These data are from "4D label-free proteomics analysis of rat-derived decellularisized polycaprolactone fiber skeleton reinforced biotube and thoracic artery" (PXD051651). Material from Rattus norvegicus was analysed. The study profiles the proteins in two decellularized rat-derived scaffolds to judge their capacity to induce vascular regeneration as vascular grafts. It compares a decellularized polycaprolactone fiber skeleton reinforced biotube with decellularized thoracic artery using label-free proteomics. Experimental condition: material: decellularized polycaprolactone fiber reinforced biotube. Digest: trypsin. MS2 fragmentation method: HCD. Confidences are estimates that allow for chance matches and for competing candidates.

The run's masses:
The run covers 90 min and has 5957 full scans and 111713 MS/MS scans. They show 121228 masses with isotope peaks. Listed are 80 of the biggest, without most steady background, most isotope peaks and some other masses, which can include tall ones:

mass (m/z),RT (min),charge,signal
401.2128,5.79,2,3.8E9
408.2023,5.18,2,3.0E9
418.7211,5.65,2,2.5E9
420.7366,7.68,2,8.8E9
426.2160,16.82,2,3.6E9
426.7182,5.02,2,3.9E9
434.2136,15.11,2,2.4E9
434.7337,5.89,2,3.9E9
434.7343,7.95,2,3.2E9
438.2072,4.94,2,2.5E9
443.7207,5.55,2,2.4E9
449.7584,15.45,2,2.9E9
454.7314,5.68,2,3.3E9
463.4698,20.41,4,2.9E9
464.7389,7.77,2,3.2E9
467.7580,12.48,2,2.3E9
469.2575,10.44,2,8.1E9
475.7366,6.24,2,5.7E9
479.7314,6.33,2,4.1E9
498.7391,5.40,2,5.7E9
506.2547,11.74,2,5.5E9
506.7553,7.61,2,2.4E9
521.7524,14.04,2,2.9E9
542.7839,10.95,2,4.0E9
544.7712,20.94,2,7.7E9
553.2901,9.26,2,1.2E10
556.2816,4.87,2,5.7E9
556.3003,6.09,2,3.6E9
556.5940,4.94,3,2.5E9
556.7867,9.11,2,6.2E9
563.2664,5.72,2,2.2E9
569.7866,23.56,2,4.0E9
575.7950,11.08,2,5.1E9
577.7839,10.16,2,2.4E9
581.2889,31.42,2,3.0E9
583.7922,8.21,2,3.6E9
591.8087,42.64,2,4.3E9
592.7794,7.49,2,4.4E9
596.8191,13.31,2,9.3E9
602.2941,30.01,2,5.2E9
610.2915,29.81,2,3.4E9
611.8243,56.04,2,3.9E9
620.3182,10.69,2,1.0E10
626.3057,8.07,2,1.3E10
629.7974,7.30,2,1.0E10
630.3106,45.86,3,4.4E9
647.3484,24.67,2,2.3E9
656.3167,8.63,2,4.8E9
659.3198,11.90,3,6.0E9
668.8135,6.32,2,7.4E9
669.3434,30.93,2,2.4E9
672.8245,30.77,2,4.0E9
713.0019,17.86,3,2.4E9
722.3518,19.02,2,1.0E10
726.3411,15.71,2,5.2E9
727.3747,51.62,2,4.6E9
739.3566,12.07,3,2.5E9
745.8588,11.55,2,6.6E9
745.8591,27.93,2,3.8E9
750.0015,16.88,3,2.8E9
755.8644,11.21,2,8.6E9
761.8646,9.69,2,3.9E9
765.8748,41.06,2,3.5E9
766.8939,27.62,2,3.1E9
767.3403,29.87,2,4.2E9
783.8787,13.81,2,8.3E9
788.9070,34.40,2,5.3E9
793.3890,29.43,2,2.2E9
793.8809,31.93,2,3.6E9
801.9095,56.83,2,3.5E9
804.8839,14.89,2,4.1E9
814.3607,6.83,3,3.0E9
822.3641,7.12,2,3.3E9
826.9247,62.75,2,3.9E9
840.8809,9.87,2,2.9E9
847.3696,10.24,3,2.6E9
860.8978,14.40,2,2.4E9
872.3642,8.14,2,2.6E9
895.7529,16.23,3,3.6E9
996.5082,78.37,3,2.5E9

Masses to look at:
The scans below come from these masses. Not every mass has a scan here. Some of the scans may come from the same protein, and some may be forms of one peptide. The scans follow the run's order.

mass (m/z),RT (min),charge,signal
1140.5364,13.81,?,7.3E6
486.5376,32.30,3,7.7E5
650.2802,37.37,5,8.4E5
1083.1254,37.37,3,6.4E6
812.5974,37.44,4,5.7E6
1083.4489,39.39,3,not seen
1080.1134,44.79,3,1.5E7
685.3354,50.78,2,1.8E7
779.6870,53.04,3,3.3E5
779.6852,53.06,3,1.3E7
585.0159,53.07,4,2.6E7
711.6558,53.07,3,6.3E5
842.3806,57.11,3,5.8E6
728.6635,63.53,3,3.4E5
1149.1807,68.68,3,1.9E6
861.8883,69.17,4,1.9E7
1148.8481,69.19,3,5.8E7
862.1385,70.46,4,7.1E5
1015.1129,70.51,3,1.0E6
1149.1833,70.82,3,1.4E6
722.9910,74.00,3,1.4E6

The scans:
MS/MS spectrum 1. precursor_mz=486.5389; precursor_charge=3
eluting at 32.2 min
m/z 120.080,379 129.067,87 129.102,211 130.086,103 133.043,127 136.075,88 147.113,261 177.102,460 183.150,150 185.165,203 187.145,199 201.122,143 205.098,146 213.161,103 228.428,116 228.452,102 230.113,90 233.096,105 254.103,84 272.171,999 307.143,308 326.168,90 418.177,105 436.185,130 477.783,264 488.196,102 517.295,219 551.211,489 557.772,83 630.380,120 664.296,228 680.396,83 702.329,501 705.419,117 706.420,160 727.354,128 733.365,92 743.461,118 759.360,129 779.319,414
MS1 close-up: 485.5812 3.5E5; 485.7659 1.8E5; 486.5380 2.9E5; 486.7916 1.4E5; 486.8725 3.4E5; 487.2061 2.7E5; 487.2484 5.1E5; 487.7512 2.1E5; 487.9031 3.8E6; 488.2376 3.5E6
Plausible peptides:
* GFMTNGADIDEC[Carbamidomethyl]K	99%
Protein: Fibrillin-1 (Fbn1, A6HPX0)
What each peak is:
551.211,y4
177.102,a2
779.319,y6
120.080,imm(F)
307.143,y2
147.113,y1
664.296,y5
129.102,y1-H2O
205.098,b2
436.185,y3
133.043,imm(C(cam))
418.177,y3-H2O
130.086,y1-NH3

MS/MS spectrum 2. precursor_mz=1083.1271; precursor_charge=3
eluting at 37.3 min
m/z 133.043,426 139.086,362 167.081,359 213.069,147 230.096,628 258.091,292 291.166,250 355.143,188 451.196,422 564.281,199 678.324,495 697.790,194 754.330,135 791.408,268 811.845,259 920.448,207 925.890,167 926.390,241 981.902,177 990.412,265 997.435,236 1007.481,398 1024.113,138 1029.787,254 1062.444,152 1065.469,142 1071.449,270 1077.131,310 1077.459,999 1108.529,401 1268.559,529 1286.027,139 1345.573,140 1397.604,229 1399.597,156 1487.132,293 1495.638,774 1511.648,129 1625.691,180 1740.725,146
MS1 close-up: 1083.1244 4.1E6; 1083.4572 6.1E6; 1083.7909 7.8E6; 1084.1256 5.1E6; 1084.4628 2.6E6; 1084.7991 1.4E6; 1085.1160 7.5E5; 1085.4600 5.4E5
Plausible peptides:
* C[Carbamidomethyl]PPGFTQHHTAC[Carbamidomethyl]IDNNEC[Carbamidomethyl]TSEINLC[Carbamidomethyl]GSK	99%
Protein: Fibrillin-1 (Fbn1, A6HPX0)
What each peak is:
1077.459,precursor-NH3^3
1495.638,y26^2
230.096,a2
1268.559,y11
678.324,y6
133.043,a1
451.196,y4
1108.529,y10
1007.481,y9
1077.131,precursor-H2O^3
1487.132,y26-NH3^2
258.091,b2
791.408,y7
990.412,b17^2
811.845,b14^2
1029.787,y27^3
291.166,y3
926.390,b16^2 13C
997.435,y26^3
1397.604,y12
920.448,y8
564.281,y5
697.790,b12^2
355.143,b3
1625.691,y14
981.902,b17-NH3^2
925.890,b16^2
1740.725,y15
1286.027,y22-NH3^2
754.330,b13^2
1511.648,y13

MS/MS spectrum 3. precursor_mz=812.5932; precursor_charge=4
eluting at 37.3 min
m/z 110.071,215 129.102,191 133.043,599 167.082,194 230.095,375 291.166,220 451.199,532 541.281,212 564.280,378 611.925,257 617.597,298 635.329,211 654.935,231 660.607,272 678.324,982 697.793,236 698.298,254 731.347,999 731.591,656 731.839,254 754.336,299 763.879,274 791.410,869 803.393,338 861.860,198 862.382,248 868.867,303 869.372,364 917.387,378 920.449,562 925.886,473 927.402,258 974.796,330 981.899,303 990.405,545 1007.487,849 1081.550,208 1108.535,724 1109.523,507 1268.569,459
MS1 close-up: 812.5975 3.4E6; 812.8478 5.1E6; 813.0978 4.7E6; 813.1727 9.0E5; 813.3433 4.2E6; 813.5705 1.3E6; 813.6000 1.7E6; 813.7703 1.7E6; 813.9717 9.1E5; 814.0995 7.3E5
The same neutral mass as scan 2, in a different charge state and at about the same time. Shared peaks include scan 2's y4, y5, y6, y7, y8, y9, y10 and y11.
Plausible peptides:
* C[Carbamidomethyl]PPGFTQHHTAC[Carbamidomethyl]IDNNEC[Carbamidomethyl]TSEINLC[Carbamidomethyl]GSK	90%
Protein: Fibrillin-1 (Fbn1, A6HPX0)
What each peak is:
678.324,y6
791.410,y7
1007.487,y9
1108.535,y10
133.043,a1
920.449,y8
990.405,b17^2
451.199,y4
925.886,b16^2
1268.569,y11
564.280,y5
917.387,b16-NH3^2
230.095,a2
869.372,b15^2 13C
868.867,b15^2
981.899,b17-NH3^2
754.336,b13^2
617.597,b16^3
660.607,b17^3
927.402,y16^2
698.298,b12^2 13C
697.793,b12^2
291.166,y3
110.071,imm(H)
861.860,y15-H2O^2
129.102,y1-H2O

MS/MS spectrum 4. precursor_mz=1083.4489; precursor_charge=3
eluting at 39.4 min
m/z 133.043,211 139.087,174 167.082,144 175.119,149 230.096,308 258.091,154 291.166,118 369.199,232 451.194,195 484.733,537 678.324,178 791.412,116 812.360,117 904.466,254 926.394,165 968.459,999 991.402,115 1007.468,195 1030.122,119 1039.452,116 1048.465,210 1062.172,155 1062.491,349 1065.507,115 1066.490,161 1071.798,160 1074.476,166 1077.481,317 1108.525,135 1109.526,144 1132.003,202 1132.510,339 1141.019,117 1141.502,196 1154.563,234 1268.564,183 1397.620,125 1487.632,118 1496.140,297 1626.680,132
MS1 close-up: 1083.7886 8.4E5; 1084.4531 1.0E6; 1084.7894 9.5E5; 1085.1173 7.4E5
Relative to scan 2, this peptide measures about 0.97 Da heavier. Shared peaks include scan 2's y3, y4, y6, y7, y9, y10, y11 and y12. Shifted by that mass, divided by the ion's charge: scan 2's b16^2 to 926.394, y14 to 1626.680, y26^2 to 1496.140.
Plausible peptides:
* C[Carbamidomethyl]PPGFTQHHTAC[Carbamidomethyl]IDNN[Deamidated]EC[Carbamidomethyl]TSEINLC[Carbamidomethyl]GSK	60%
* C[Carbamidomethyl]PPGFTQHHTAC[Carbamidomethyl]IDN[Deamidated]NEC[Carbamidomethyl]TSEINLC[Carbamidomethyl]GSK	25%
Too few site-determining ions to place the modification firmly.
Protein: Fibrillin-1 (Fbn1, A6HPX0)
What each peak is for the leading candidate:
230.096,a2
1496.140,y26^2
133.043,a1
451.194,y4
1007.468,y9
1268.564,y11
678.324,y6
926.394,b16^2
258.091,b2
1109.526,y10 13C
1108.525,y10
1626.680,y14
1397.620,y12
1487.632,y26-NH3^2
291.166,y3
791.412,y7

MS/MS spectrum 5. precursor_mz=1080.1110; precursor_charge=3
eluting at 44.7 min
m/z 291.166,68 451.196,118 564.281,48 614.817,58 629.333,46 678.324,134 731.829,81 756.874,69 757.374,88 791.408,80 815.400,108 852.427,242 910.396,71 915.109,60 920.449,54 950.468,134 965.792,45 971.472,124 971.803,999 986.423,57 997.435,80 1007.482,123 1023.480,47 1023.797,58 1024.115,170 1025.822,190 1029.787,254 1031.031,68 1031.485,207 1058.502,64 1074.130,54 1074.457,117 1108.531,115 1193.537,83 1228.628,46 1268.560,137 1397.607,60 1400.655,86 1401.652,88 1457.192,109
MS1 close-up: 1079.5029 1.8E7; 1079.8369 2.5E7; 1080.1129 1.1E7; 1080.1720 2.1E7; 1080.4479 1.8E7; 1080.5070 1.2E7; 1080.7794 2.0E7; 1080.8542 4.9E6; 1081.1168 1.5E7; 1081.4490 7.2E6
Plausible peptides:
* C[Trioxidation]PPGFTQHHTAC[Carbamidomethyl]IDNNEC[Carbamidomethyl]TSEINLC[Carbamidomethyl]GSK	30%
Protein: Fibrillin-1 (Fbn1, A6HPX0), if the peptide is right
What each peak is:
1029.787,y27^3
1268.560,y11
678.324,y6
1007.482,y9
451.196,y4
1108.531,y10
997.435,y26^3
791.408,y7
291.166,y3
1397.607,y12
920.449,y8
564.281,y5

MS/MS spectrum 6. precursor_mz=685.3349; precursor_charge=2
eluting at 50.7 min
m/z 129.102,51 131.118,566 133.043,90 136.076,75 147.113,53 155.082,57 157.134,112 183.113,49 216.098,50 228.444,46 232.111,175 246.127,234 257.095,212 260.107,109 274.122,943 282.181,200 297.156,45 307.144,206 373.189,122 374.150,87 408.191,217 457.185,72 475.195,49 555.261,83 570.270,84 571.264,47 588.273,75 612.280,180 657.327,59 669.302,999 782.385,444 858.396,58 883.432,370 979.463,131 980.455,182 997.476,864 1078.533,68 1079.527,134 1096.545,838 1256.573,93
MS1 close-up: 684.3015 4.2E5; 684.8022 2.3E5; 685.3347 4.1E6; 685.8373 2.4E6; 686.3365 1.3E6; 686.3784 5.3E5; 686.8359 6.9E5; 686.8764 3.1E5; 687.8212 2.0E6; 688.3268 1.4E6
Plausible peptides:
* LC[Carbamidomethyl]VNTLGGFTC[Carbamidomethyl]K	50%
* LC[Carbamidomethyl]VNTIGGFTC[Carbamidomethyl]K	50%
Leucine and isoleucine cannot be told apart here.
Protein: Fibrillin-1 (Fbn1, A6HPX0)
What each peak is for the leading candidate:
669.302,y6
274.122,b2
997.476,y9
1096.545,y10
782.385,y7
883.432,y8
246.127,a2
408.191,y3
307.144,y2
980.455,y9-NH3
612.280,y5
232.111,internal C[Carbamidomethyl]V-CO
1079.527,y10-NH3
979.463,y9-H2O
373.189,b3
260.107,internal C[Carbamidomethyl]V
1256.573,y11
133.043,imm(C(cam))
374.150,internal C[Carbamidomethyl]VN
570.270,b5-H2O
555.261,y4
1078.533,y10-H2O
147.113,y1
129.102,y1-H2O
216.098,internal NT
475.195,internal C[Carbamidomethyl]VNT

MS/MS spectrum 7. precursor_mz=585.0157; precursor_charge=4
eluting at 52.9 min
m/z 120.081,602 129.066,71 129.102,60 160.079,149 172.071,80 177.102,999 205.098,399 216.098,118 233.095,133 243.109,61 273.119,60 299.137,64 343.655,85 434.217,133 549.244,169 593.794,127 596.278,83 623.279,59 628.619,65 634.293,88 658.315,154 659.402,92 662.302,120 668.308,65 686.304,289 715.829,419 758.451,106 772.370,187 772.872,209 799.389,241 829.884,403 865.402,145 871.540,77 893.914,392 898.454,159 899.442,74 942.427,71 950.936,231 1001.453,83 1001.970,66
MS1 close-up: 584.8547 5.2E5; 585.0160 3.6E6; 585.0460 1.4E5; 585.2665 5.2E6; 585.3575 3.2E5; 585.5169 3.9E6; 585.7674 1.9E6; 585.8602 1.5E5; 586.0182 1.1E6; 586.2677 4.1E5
Plausible peptides:
* GFMTNGADIDEC[Carbamidomethyl]KVIHDVC[Carbamidomethyl]R	99%
Protein: Fibrillin-1 (Fbn1, A6HPX0)
What each peak is:
177.102,a2
120.081,imm(F)
715.829,y11^2
829.884,y13^2
205.098,b2
893.914,y15^2
686.304,y5
799.389,y6
950.936,y16^2
772.872,y12^2 13C
772.370,y12^2
549.244,y4
898.454,y7
658.315,y10^2
865.402,y14^2
434.217,y3
233.095,internal MT
593.794,y9^2
216.098,internal TN
634.293,y16^3
343.655,y5^2
1001.453,y17^2
596.278,y15^3
172.071,internal NG
129.066,internal GA
942.427,y16-NH3^2
668.308,b18^3
243.109,internal NGA
273.119,internal TNG

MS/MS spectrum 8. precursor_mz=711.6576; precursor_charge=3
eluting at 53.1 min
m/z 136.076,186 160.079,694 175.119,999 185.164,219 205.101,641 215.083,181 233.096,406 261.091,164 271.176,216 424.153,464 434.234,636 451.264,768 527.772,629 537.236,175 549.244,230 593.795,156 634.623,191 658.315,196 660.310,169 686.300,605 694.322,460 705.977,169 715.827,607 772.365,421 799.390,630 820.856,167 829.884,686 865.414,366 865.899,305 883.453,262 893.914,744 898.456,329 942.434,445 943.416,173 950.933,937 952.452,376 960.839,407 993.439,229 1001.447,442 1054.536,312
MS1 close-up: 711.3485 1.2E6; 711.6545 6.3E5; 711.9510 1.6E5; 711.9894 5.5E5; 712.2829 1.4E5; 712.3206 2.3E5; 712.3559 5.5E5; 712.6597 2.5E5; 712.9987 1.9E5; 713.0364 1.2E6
Compared with scan 7, this peptide measures about 204.08 Da lighter. The two peak together, so the shorter may have broken off the longer in the ion source. Shared peaks include scan 7's y7, y9^2, y10^2, y11^2, y12^2, y13^2, y15^2 and y16^2.
Plausible peptides:
* MTNGADIDEC[Carbamidomethyl]KVIHDVC[Carbamidomethyl]R	99%
Protein: Fibrillin-1 (Fbn1, A6HPX0)
What each peak is:
175.119,y1
950.933,y16^2
893.914,y15^2
829.884,y13^2
205.101,a2
799.390,y6
715.827,y11^2
686.300,y5
772.365,y12^2
233.096,b2
898.456,y7
549.244,y4
658.315,y10^2
215.083,b2-H2O
705.977,precursor-NH3^3
593.795,y9^2

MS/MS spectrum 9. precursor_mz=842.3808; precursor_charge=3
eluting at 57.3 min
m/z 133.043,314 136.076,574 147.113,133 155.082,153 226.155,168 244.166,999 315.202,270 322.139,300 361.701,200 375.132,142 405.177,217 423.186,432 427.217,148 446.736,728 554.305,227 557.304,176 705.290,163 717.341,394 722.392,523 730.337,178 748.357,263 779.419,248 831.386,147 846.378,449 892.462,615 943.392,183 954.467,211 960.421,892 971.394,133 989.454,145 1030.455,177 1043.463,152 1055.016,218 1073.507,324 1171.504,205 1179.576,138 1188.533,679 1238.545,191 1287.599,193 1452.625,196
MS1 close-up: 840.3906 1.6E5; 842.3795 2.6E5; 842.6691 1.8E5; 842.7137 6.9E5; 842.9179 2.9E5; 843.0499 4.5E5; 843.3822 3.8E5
Plausible peptides:
* TGYTPDITGTAC[Carbamidomethyl]VDLNEC[Carbamidomethyl]NQAPK	99%
Protein: Fibrillin-1 (Fbn1, A6HPX0)
What each peak is:
244.166,y2
960.421,y8
1188.533,y10
136.076,imm(Y)
846.378,y7
423.186,b4
717.341,y6
1073.507,y9
133.043,imm(C(cam))
322.139,b3
315.202,y3
748.357,b7
405.177,b4-H2O
1171.504,y10-NH3
1452.625,b14
1287.599,y11
1238.545,b12
943.392,y8-NH3
730.337,b7-H2O
557.304,y5
226.155,y2-H2O
1043.463,y19-NH3^2
427.217,internal TPDI
831.386,b8-H2O
989.454,b10-H2O
375.132,internal C[Carbamidomethyl]VD
147.113,y1

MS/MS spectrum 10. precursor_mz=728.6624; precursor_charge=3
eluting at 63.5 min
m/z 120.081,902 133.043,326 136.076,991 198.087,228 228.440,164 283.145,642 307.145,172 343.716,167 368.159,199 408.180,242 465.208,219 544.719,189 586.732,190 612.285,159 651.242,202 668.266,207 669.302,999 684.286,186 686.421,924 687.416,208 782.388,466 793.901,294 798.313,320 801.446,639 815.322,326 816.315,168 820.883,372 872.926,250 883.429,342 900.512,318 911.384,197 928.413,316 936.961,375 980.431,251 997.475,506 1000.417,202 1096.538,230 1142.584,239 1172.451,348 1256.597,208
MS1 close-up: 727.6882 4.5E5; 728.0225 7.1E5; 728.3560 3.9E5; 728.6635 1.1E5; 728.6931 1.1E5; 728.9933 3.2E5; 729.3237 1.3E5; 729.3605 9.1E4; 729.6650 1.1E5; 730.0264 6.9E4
Plausible peptides:
* QHNC[Carbamidomethyl]QFLC[Carbamidomethyl]VNTLGGFTC[Carbamidomethyl]K	50%
* QHNC[Carbamidomethyl]QFLC[Carbamidomethyl]VNTIGGFTC[Carbamidomethyl]K	50%
Leucine and isoleucine cannot be told apart here.
Protein: Fibrillin-1 (Fbn1, A6HPX0)
What each peak is for the leading candidate:
669.302,y6
120.081,imm(F)
997.475,y9
782.388,y7
883.429,y8
815.322,b6
133.043,imm(C(cam))
798.313,b6-NH3
928.413,b7
980.431,y9-NH3
1096.538,y10
1256.597,y11
668.266,b5
651.242,b5-NH3
911.384,b7-NH3
544.719,b8^2
307.145,y2
612.285,y5

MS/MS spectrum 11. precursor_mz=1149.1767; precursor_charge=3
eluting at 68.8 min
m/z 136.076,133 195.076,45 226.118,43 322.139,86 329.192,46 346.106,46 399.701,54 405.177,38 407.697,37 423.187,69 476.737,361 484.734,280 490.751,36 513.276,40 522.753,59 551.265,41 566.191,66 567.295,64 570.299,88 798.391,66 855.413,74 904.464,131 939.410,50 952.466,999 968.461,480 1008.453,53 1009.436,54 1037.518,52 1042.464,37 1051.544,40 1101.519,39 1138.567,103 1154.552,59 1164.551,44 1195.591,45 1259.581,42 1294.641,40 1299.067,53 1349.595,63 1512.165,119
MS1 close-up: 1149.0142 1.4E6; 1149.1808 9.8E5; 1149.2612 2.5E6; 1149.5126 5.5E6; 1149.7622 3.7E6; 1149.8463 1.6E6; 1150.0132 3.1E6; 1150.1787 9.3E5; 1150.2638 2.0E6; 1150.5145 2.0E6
Relative to scan 9, this peptide measures about 920.39 Da heavier. Shared peaks include that scan's b3 and b4. Shifted by that mass: that scan's y2 to 1164.551 (y9 here).
Plausible peptides:
* TGYTPDITGTAC[Carbamidomethyl]VDLNEC[Carbamidomethyl]NQAPKPC[Carbamidomethyl]N[Deamidated]FIC[Carbamidomethyl]K	60%
Protein: Fibrillin-1 (Fbn1, A6HPX0), if the peptide is right
What each peak is:
136.076,imm(Y)
1512.165,y26^2
322.139,b3
423.187,b4
567.295,y4
1349.595,y23^2
1299.067,y22^2
939.410,y7
1164.551,y9
405.177,b4-H2O

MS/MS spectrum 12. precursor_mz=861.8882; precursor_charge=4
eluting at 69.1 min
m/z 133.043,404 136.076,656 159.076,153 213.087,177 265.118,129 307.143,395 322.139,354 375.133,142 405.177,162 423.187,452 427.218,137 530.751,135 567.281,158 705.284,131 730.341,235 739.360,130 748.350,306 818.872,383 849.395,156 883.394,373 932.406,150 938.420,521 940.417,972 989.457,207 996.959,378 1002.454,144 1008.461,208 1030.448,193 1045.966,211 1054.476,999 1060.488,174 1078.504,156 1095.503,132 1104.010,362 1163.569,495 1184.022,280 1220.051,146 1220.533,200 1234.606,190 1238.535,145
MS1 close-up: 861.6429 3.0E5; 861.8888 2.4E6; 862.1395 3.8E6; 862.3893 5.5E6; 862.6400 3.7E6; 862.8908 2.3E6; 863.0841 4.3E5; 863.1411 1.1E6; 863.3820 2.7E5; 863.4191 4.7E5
Compared with scan 9, the neutral mass is about 919.40 Da heavier. Shared peaks include that scan's b3, b4, b7 and b12. Moved by the same mass: scan 9's y2 to 1163.569 (y9 here), y3 to 1234.606 (y10 here).
Plausible peptides:
* TGYTPDITGTAC[Carbamidomethyl]VDLNEC[Carbamidomethyl]NQAPKPC[Carbamidomethyl]NFIC[Carbamidomethyl]K	99%
Protein: Fibrillin-1 (Fbn1, A6HPX0)
What each peak is:
1054.476,y17^2
940.417,y15^2
136.076,imm(Y)
938.420,y7
1163.569,y9
423.187,b4
133.043,imm(C(cam))
307.143,y2
818.872,y13^2
996.959,y16^2
883.394,y14^2
1104.010,y18^2
322.139,b3
748.350,b7
1184.022,y19^2
730.341,b7-H2O
1045.966,y17-NH3^2
989.457,b10-H2O
1220.533,b12-H2O
1234.606,y10
213.087,internal PD
1060.488,b11-H2O
405.177,b4-H2O
849.395,b8
1078.504,b11
159.076,b2
1238.535,b12
375.133,internal C[Carbamidomethyl]VD
427.218,internal TPDI
265.118,internal YT

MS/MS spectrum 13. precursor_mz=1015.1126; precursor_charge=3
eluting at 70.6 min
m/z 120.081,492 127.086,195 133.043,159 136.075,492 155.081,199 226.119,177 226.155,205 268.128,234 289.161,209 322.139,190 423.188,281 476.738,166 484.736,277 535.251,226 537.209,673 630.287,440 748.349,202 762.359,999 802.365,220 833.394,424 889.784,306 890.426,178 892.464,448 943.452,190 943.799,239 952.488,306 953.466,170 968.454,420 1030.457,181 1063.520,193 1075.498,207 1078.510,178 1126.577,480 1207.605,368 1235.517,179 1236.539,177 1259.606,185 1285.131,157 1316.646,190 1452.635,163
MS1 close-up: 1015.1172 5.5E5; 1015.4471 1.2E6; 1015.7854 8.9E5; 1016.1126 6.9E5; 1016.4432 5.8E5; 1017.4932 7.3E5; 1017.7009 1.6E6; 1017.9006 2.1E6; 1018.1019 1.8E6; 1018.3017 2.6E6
Relative to scan 12, this peptide measures about 401.21 Da lighter. The peaks in common include scan 12's b3, b4, b7 and b11. Moved by the same mass: scan 12's y7 to 537.209 (y4 here), y9 to 762.359 (y6 here), y10 to 833.394 (y7 here).
Plausible peptides:
* TGYTPDITGTAC[Carbamidomethyl]VDLNEC[Carbamidomethyl]NQAPKPC[Carbamidomethyl]NF	90%
Protein: Fibrillin-1 (Fbn1, A6HPX0)
What each peak is:
762.359,y6
537.209,y4
136.075,imm(Y)
120.081,imm(F)
833.394,y7
423.188,b4
1075.498,y9
748.349,b7
322.139,b3
1235.517,y10
1078.510,b11
1452.635,b14
133.043,imm(C(cam))

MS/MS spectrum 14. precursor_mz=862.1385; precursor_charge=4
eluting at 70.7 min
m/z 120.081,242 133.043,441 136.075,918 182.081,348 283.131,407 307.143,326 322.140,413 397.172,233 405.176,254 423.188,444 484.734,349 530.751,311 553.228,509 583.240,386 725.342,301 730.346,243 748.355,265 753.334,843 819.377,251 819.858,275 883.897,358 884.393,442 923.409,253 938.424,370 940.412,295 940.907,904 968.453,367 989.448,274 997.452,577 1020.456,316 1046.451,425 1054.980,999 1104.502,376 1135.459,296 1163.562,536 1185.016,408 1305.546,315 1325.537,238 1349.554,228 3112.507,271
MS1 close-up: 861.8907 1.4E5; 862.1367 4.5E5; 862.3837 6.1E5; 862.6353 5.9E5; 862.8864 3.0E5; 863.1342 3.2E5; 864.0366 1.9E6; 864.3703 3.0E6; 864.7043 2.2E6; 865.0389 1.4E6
Relative to scan 12, the neutral mass is about 1.00 Da heavier. Recurring here: scan 12's b3, b4, b7, y2, y7 and y9. Moved by the same mass, divided by the ion's charge: that scan's y13^2 to 819.377, y14^2 to 883.897, y15^2 to 940.907, y16^2 to 997.452, y17^2 to 1054.980.
Plausible peptides:
* TGYTPDITGTAC[Carbamidomethyl]VDLNEC[Carbamidomethyl]N[Deamidated]QAPKPC[Carbamidomethyl]NFIC[Carbamidomethyl]K	80%
* TGYTPDITGTAC[Carbamidomethyl]VDLNEC[Carbamidomethyl]NQ[Deamidated]APKPC[Carbamidomethyl]NFIC[Carbamidomethyl]K	5%
Too few site-determining ions to place the modification firmly.
Protein: Fibrillin-1 (Fbn1, A6HPX0)
What each peak is for the leading candidate:
1054.980,y17^2
136.075,imm(Y)
940.907,y15^2
997.452,y16^2
1163.562,y9
423.188,b4
884.393,y14^2 13C
133.043,imm(C(cam))
1046.451,y17-NH3^2
322.140,b3
1104.502,y18^2
938.424,y7
883.897,y14^2
307.143,y2
989.448,b10-H2O
748.355,b7
405.176,b4-H2O
819.377,y13^2
730.346,b7-H2O
120.081,imm(F)

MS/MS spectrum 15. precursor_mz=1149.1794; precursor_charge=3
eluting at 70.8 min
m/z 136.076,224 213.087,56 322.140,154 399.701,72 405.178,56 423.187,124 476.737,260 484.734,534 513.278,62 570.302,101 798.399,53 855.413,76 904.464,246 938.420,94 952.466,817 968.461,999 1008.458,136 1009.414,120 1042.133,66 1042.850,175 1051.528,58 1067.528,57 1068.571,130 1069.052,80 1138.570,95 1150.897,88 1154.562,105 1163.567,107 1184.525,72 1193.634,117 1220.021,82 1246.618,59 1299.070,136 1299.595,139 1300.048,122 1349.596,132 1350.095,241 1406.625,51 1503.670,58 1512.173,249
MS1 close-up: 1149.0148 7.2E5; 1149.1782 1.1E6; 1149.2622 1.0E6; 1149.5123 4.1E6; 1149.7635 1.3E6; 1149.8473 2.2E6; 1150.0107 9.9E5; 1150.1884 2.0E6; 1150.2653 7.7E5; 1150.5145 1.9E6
Plausible peptides:
* TGYTPDITGTAC[Carbamidomethyl]VDLN[Deamidated]EC[Carbamidomethyl]NQAPKPC[Carbamidomethyl]NFIC[Carbamidomethyl]K	40%
* TGYTPDITGTAC[Carbamidomethyl]VDLNEC[Carbamidomethyl]N[Deamidated]QAPKPC[Carbamidomethyl]NFIC[Carbamidomethyl]K	40%
Too few site-determining ions to place the modification firmly.
Protein: Fibrillin-1 (Fbn1, A6HPX0), if the peptide is right
What each peak is for the leading candidate:
1512.173,y26^2
1350.095,y23^2 13C
136.076,imm(Y)
322.140,b3
1299.070,y22^2
1349.596,y23^2
423.187,b4
1163.567,y9
938.420,y7
1220.021,y20^2
1184.525,y19^2
1042.133,y27^3
1503.670,y26-NH3^2
405.178,b4-H2O

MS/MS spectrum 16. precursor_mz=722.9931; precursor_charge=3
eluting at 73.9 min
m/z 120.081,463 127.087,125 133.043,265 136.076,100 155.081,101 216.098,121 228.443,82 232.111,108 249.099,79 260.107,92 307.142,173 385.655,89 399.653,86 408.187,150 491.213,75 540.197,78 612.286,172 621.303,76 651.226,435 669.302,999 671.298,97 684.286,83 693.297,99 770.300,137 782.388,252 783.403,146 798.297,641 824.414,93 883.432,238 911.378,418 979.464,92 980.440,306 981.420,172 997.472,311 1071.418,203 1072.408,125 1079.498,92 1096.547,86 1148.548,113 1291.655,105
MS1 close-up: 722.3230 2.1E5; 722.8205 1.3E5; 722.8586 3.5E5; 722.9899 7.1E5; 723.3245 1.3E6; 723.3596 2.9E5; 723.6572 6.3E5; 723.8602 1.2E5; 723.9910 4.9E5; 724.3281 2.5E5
Plausible peptides:
* [Gln->pyro-Glu]-QHNC[Carbamidomethyl]QFLC[Carbamidomethyl]VNTLGGFTC[Carbamidomethyl]K	45%
* [Gln->pyro-Glu]-QHNC[Carbamidomethyl]QFLC[Carbamidomethyl]VNTIGGFTC[Carbamidomethyl]K	45%
Leucine and isoleucine cannot be told apart here.
Protein: Fibrillin-1 (Fbn1, A6HPX0)
What each peak is for the leading candidate:
669.302,y6
798.297,b6
120.081,imm(F)
651.226,b5
911.378,b7
997.472,y9
980.440,y9-NH3
133.043,imm(C(cam))
782.388,y7
883.432,y8
1071.418,b8
307.142,y2
612.286,y5
408.187,y3
770.300,a6
216.098,internal NT
232.111,internal C[Carbamidomethyl]V-CO
693.297,b11^2
1079.498,y10-NH3
979.464,y9-H2O
260.107,internal C[Carbamidomethyl]V
399.653,b6^2
1096.547,y10
684.286,b11-H2O^2
249.099,b2
540.197,internal HNC[Carbamidomethyl]Q

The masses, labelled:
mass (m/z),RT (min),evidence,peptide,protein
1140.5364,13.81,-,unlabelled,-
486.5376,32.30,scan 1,GFMTNGADIDEC[Carbamidomethyl]K,Fbn1
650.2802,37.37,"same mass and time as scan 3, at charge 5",C[Carbamidomethyl]PPGFTQHHTAC[Carbamidomethyl]IDNNEC[Carbamidomethyl]TSEINLC[Carbamidomethyl]GSK,Fbn1
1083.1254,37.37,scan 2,C[Carbamidomethyl]PPGFTQHHTAC[Carbamidomethyl]IDNNEC[Carbamidomethyl]TSEINLC[Carbamidomethyl]GSK,Fbn1
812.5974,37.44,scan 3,C[Carbamidomethyl]PPGFTQHHTAC[Carbamidomethyl]IDNNEC[Carbamidomethyl]TSEINLC[Carbamidomethyl]GSK,Fbn1
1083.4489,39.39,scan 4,C[Carbamidomethyl]PPGFTQHHTAC[Carbamidomethyl]IDNN[Deamidated]EC[Carbamidomethyl]TSEINLC[Carbamidomethyl]GSK (site uncertain),Fbn1
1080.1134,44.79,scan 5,C[Trioxidation]PPGFTQHHTAC[Carbamidomethyl]IDNNEC[Carbamidomethyl]TSEINLC[Carbamidomethyl]GSK (only a guess),"Fbn1, if the peptide is right"
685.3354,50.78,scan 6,LC[Carbamidomethyl]VNTLGGFTC[Carbamidomethyl]K (I or L uncertain),Fbn1
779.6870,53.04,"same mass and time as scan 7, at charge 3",GFMTNGADIDEC[Carbamidomethyl]KVIHDVC[Carbamidomethyl]R,Fbn1
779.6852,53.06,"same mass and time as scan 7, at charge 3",GFMTNGADIDEC[Carbamidomethyl]KVIHDVC[Carbamidomethyl]R,Fbn1
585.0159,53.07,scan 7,GFMTNGADIDEC[Carbamidomethyl]KVIHDVC[Carbamidomethyl]R,Fbn1
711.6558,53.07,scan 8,MTNGADIDEC[Carbamidomethyl]KVIHDVC[Carbamidomethyl]R,Fbn1
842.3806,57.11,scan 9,TGYTPDITGTAC[Carbamidomethyl]VDLNEC[Carbamidomethyl]NQAPK,Fbn1
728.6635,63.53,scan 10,QHNC[Carbamidomethyl]QFLC[Carbamidomethyl]VNTLGGFTC[Carbamidomethyl]K (I or L uncertain),Fbn1
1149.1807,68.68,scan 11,TGYTPDITGTAC[Carbamidomethyl]VDLNEC[Carbamidomethyl]NQAPKPC[Carbamidomethyl]N[Deamidated]FIC[Carbamidomethyl]K (uncertain),"Fbn1, if the peptide is right"
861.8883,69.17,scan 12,TGYTPDITGTAC[Carbamidomethyl]VDLNEC[Carbamidomethyl]NQAPKPC[Carbamidomethyl]NFIC[Carbamidomethyl]K,Fbn1
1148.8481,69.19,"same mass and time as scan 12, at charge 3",TGYTPDITGTAC[Carbamidomethyl]VDLNEC[Carbamidomethyl]NQAPKPC[Carbamidomethyl]NFIC[Carbamidomethyl]K,Fbn1
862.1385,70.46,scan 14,TGYTPDITGTAC[Carbamidomethyl]VDLNEC[Carbamidomethyl]N[Deamidated]QAPKPC[Carbamidomethyl]NFIC[Carbamidomethyl]K (site uncertain),Fbn1
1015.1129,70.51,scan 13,TGYTPDITGTAC[Carbamidomethyl]VDLNEC[Carbamidomethyl]NQAPKPC[Carbamidomethyl]NF,Fbn1
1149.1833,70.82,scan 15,TGYTPDITGTAC[Carbamidomethyl]VDLN[Deamidated]EC[Carbamidomethyl]NQAPKPC[Carbamidomethyl]NFIC[Carbamidomethyl]K (only a guess),"Fbn1, if the peptide is right"
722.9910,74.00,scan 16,[Gln->pyro-Glu]-QHNC[Carbamidomethyl]QFLC[Carbamidomethyl]VNTLGGFTC[Carbamidomethyl]K (I or L uncertain),Fbn1

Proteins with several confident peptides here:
- Scans 1, 2, 3, 4, 6, 7, 8, 9, 10, 12, 13, 14 and 16: 9 peptides of Fibrillin-1 (Fbn1, A6HPX0). These scans cover residues 2396-2415, 2432-2461 and 2494-2539 of its 2872 residues. Scans 5, 11 and 15 may belong here too.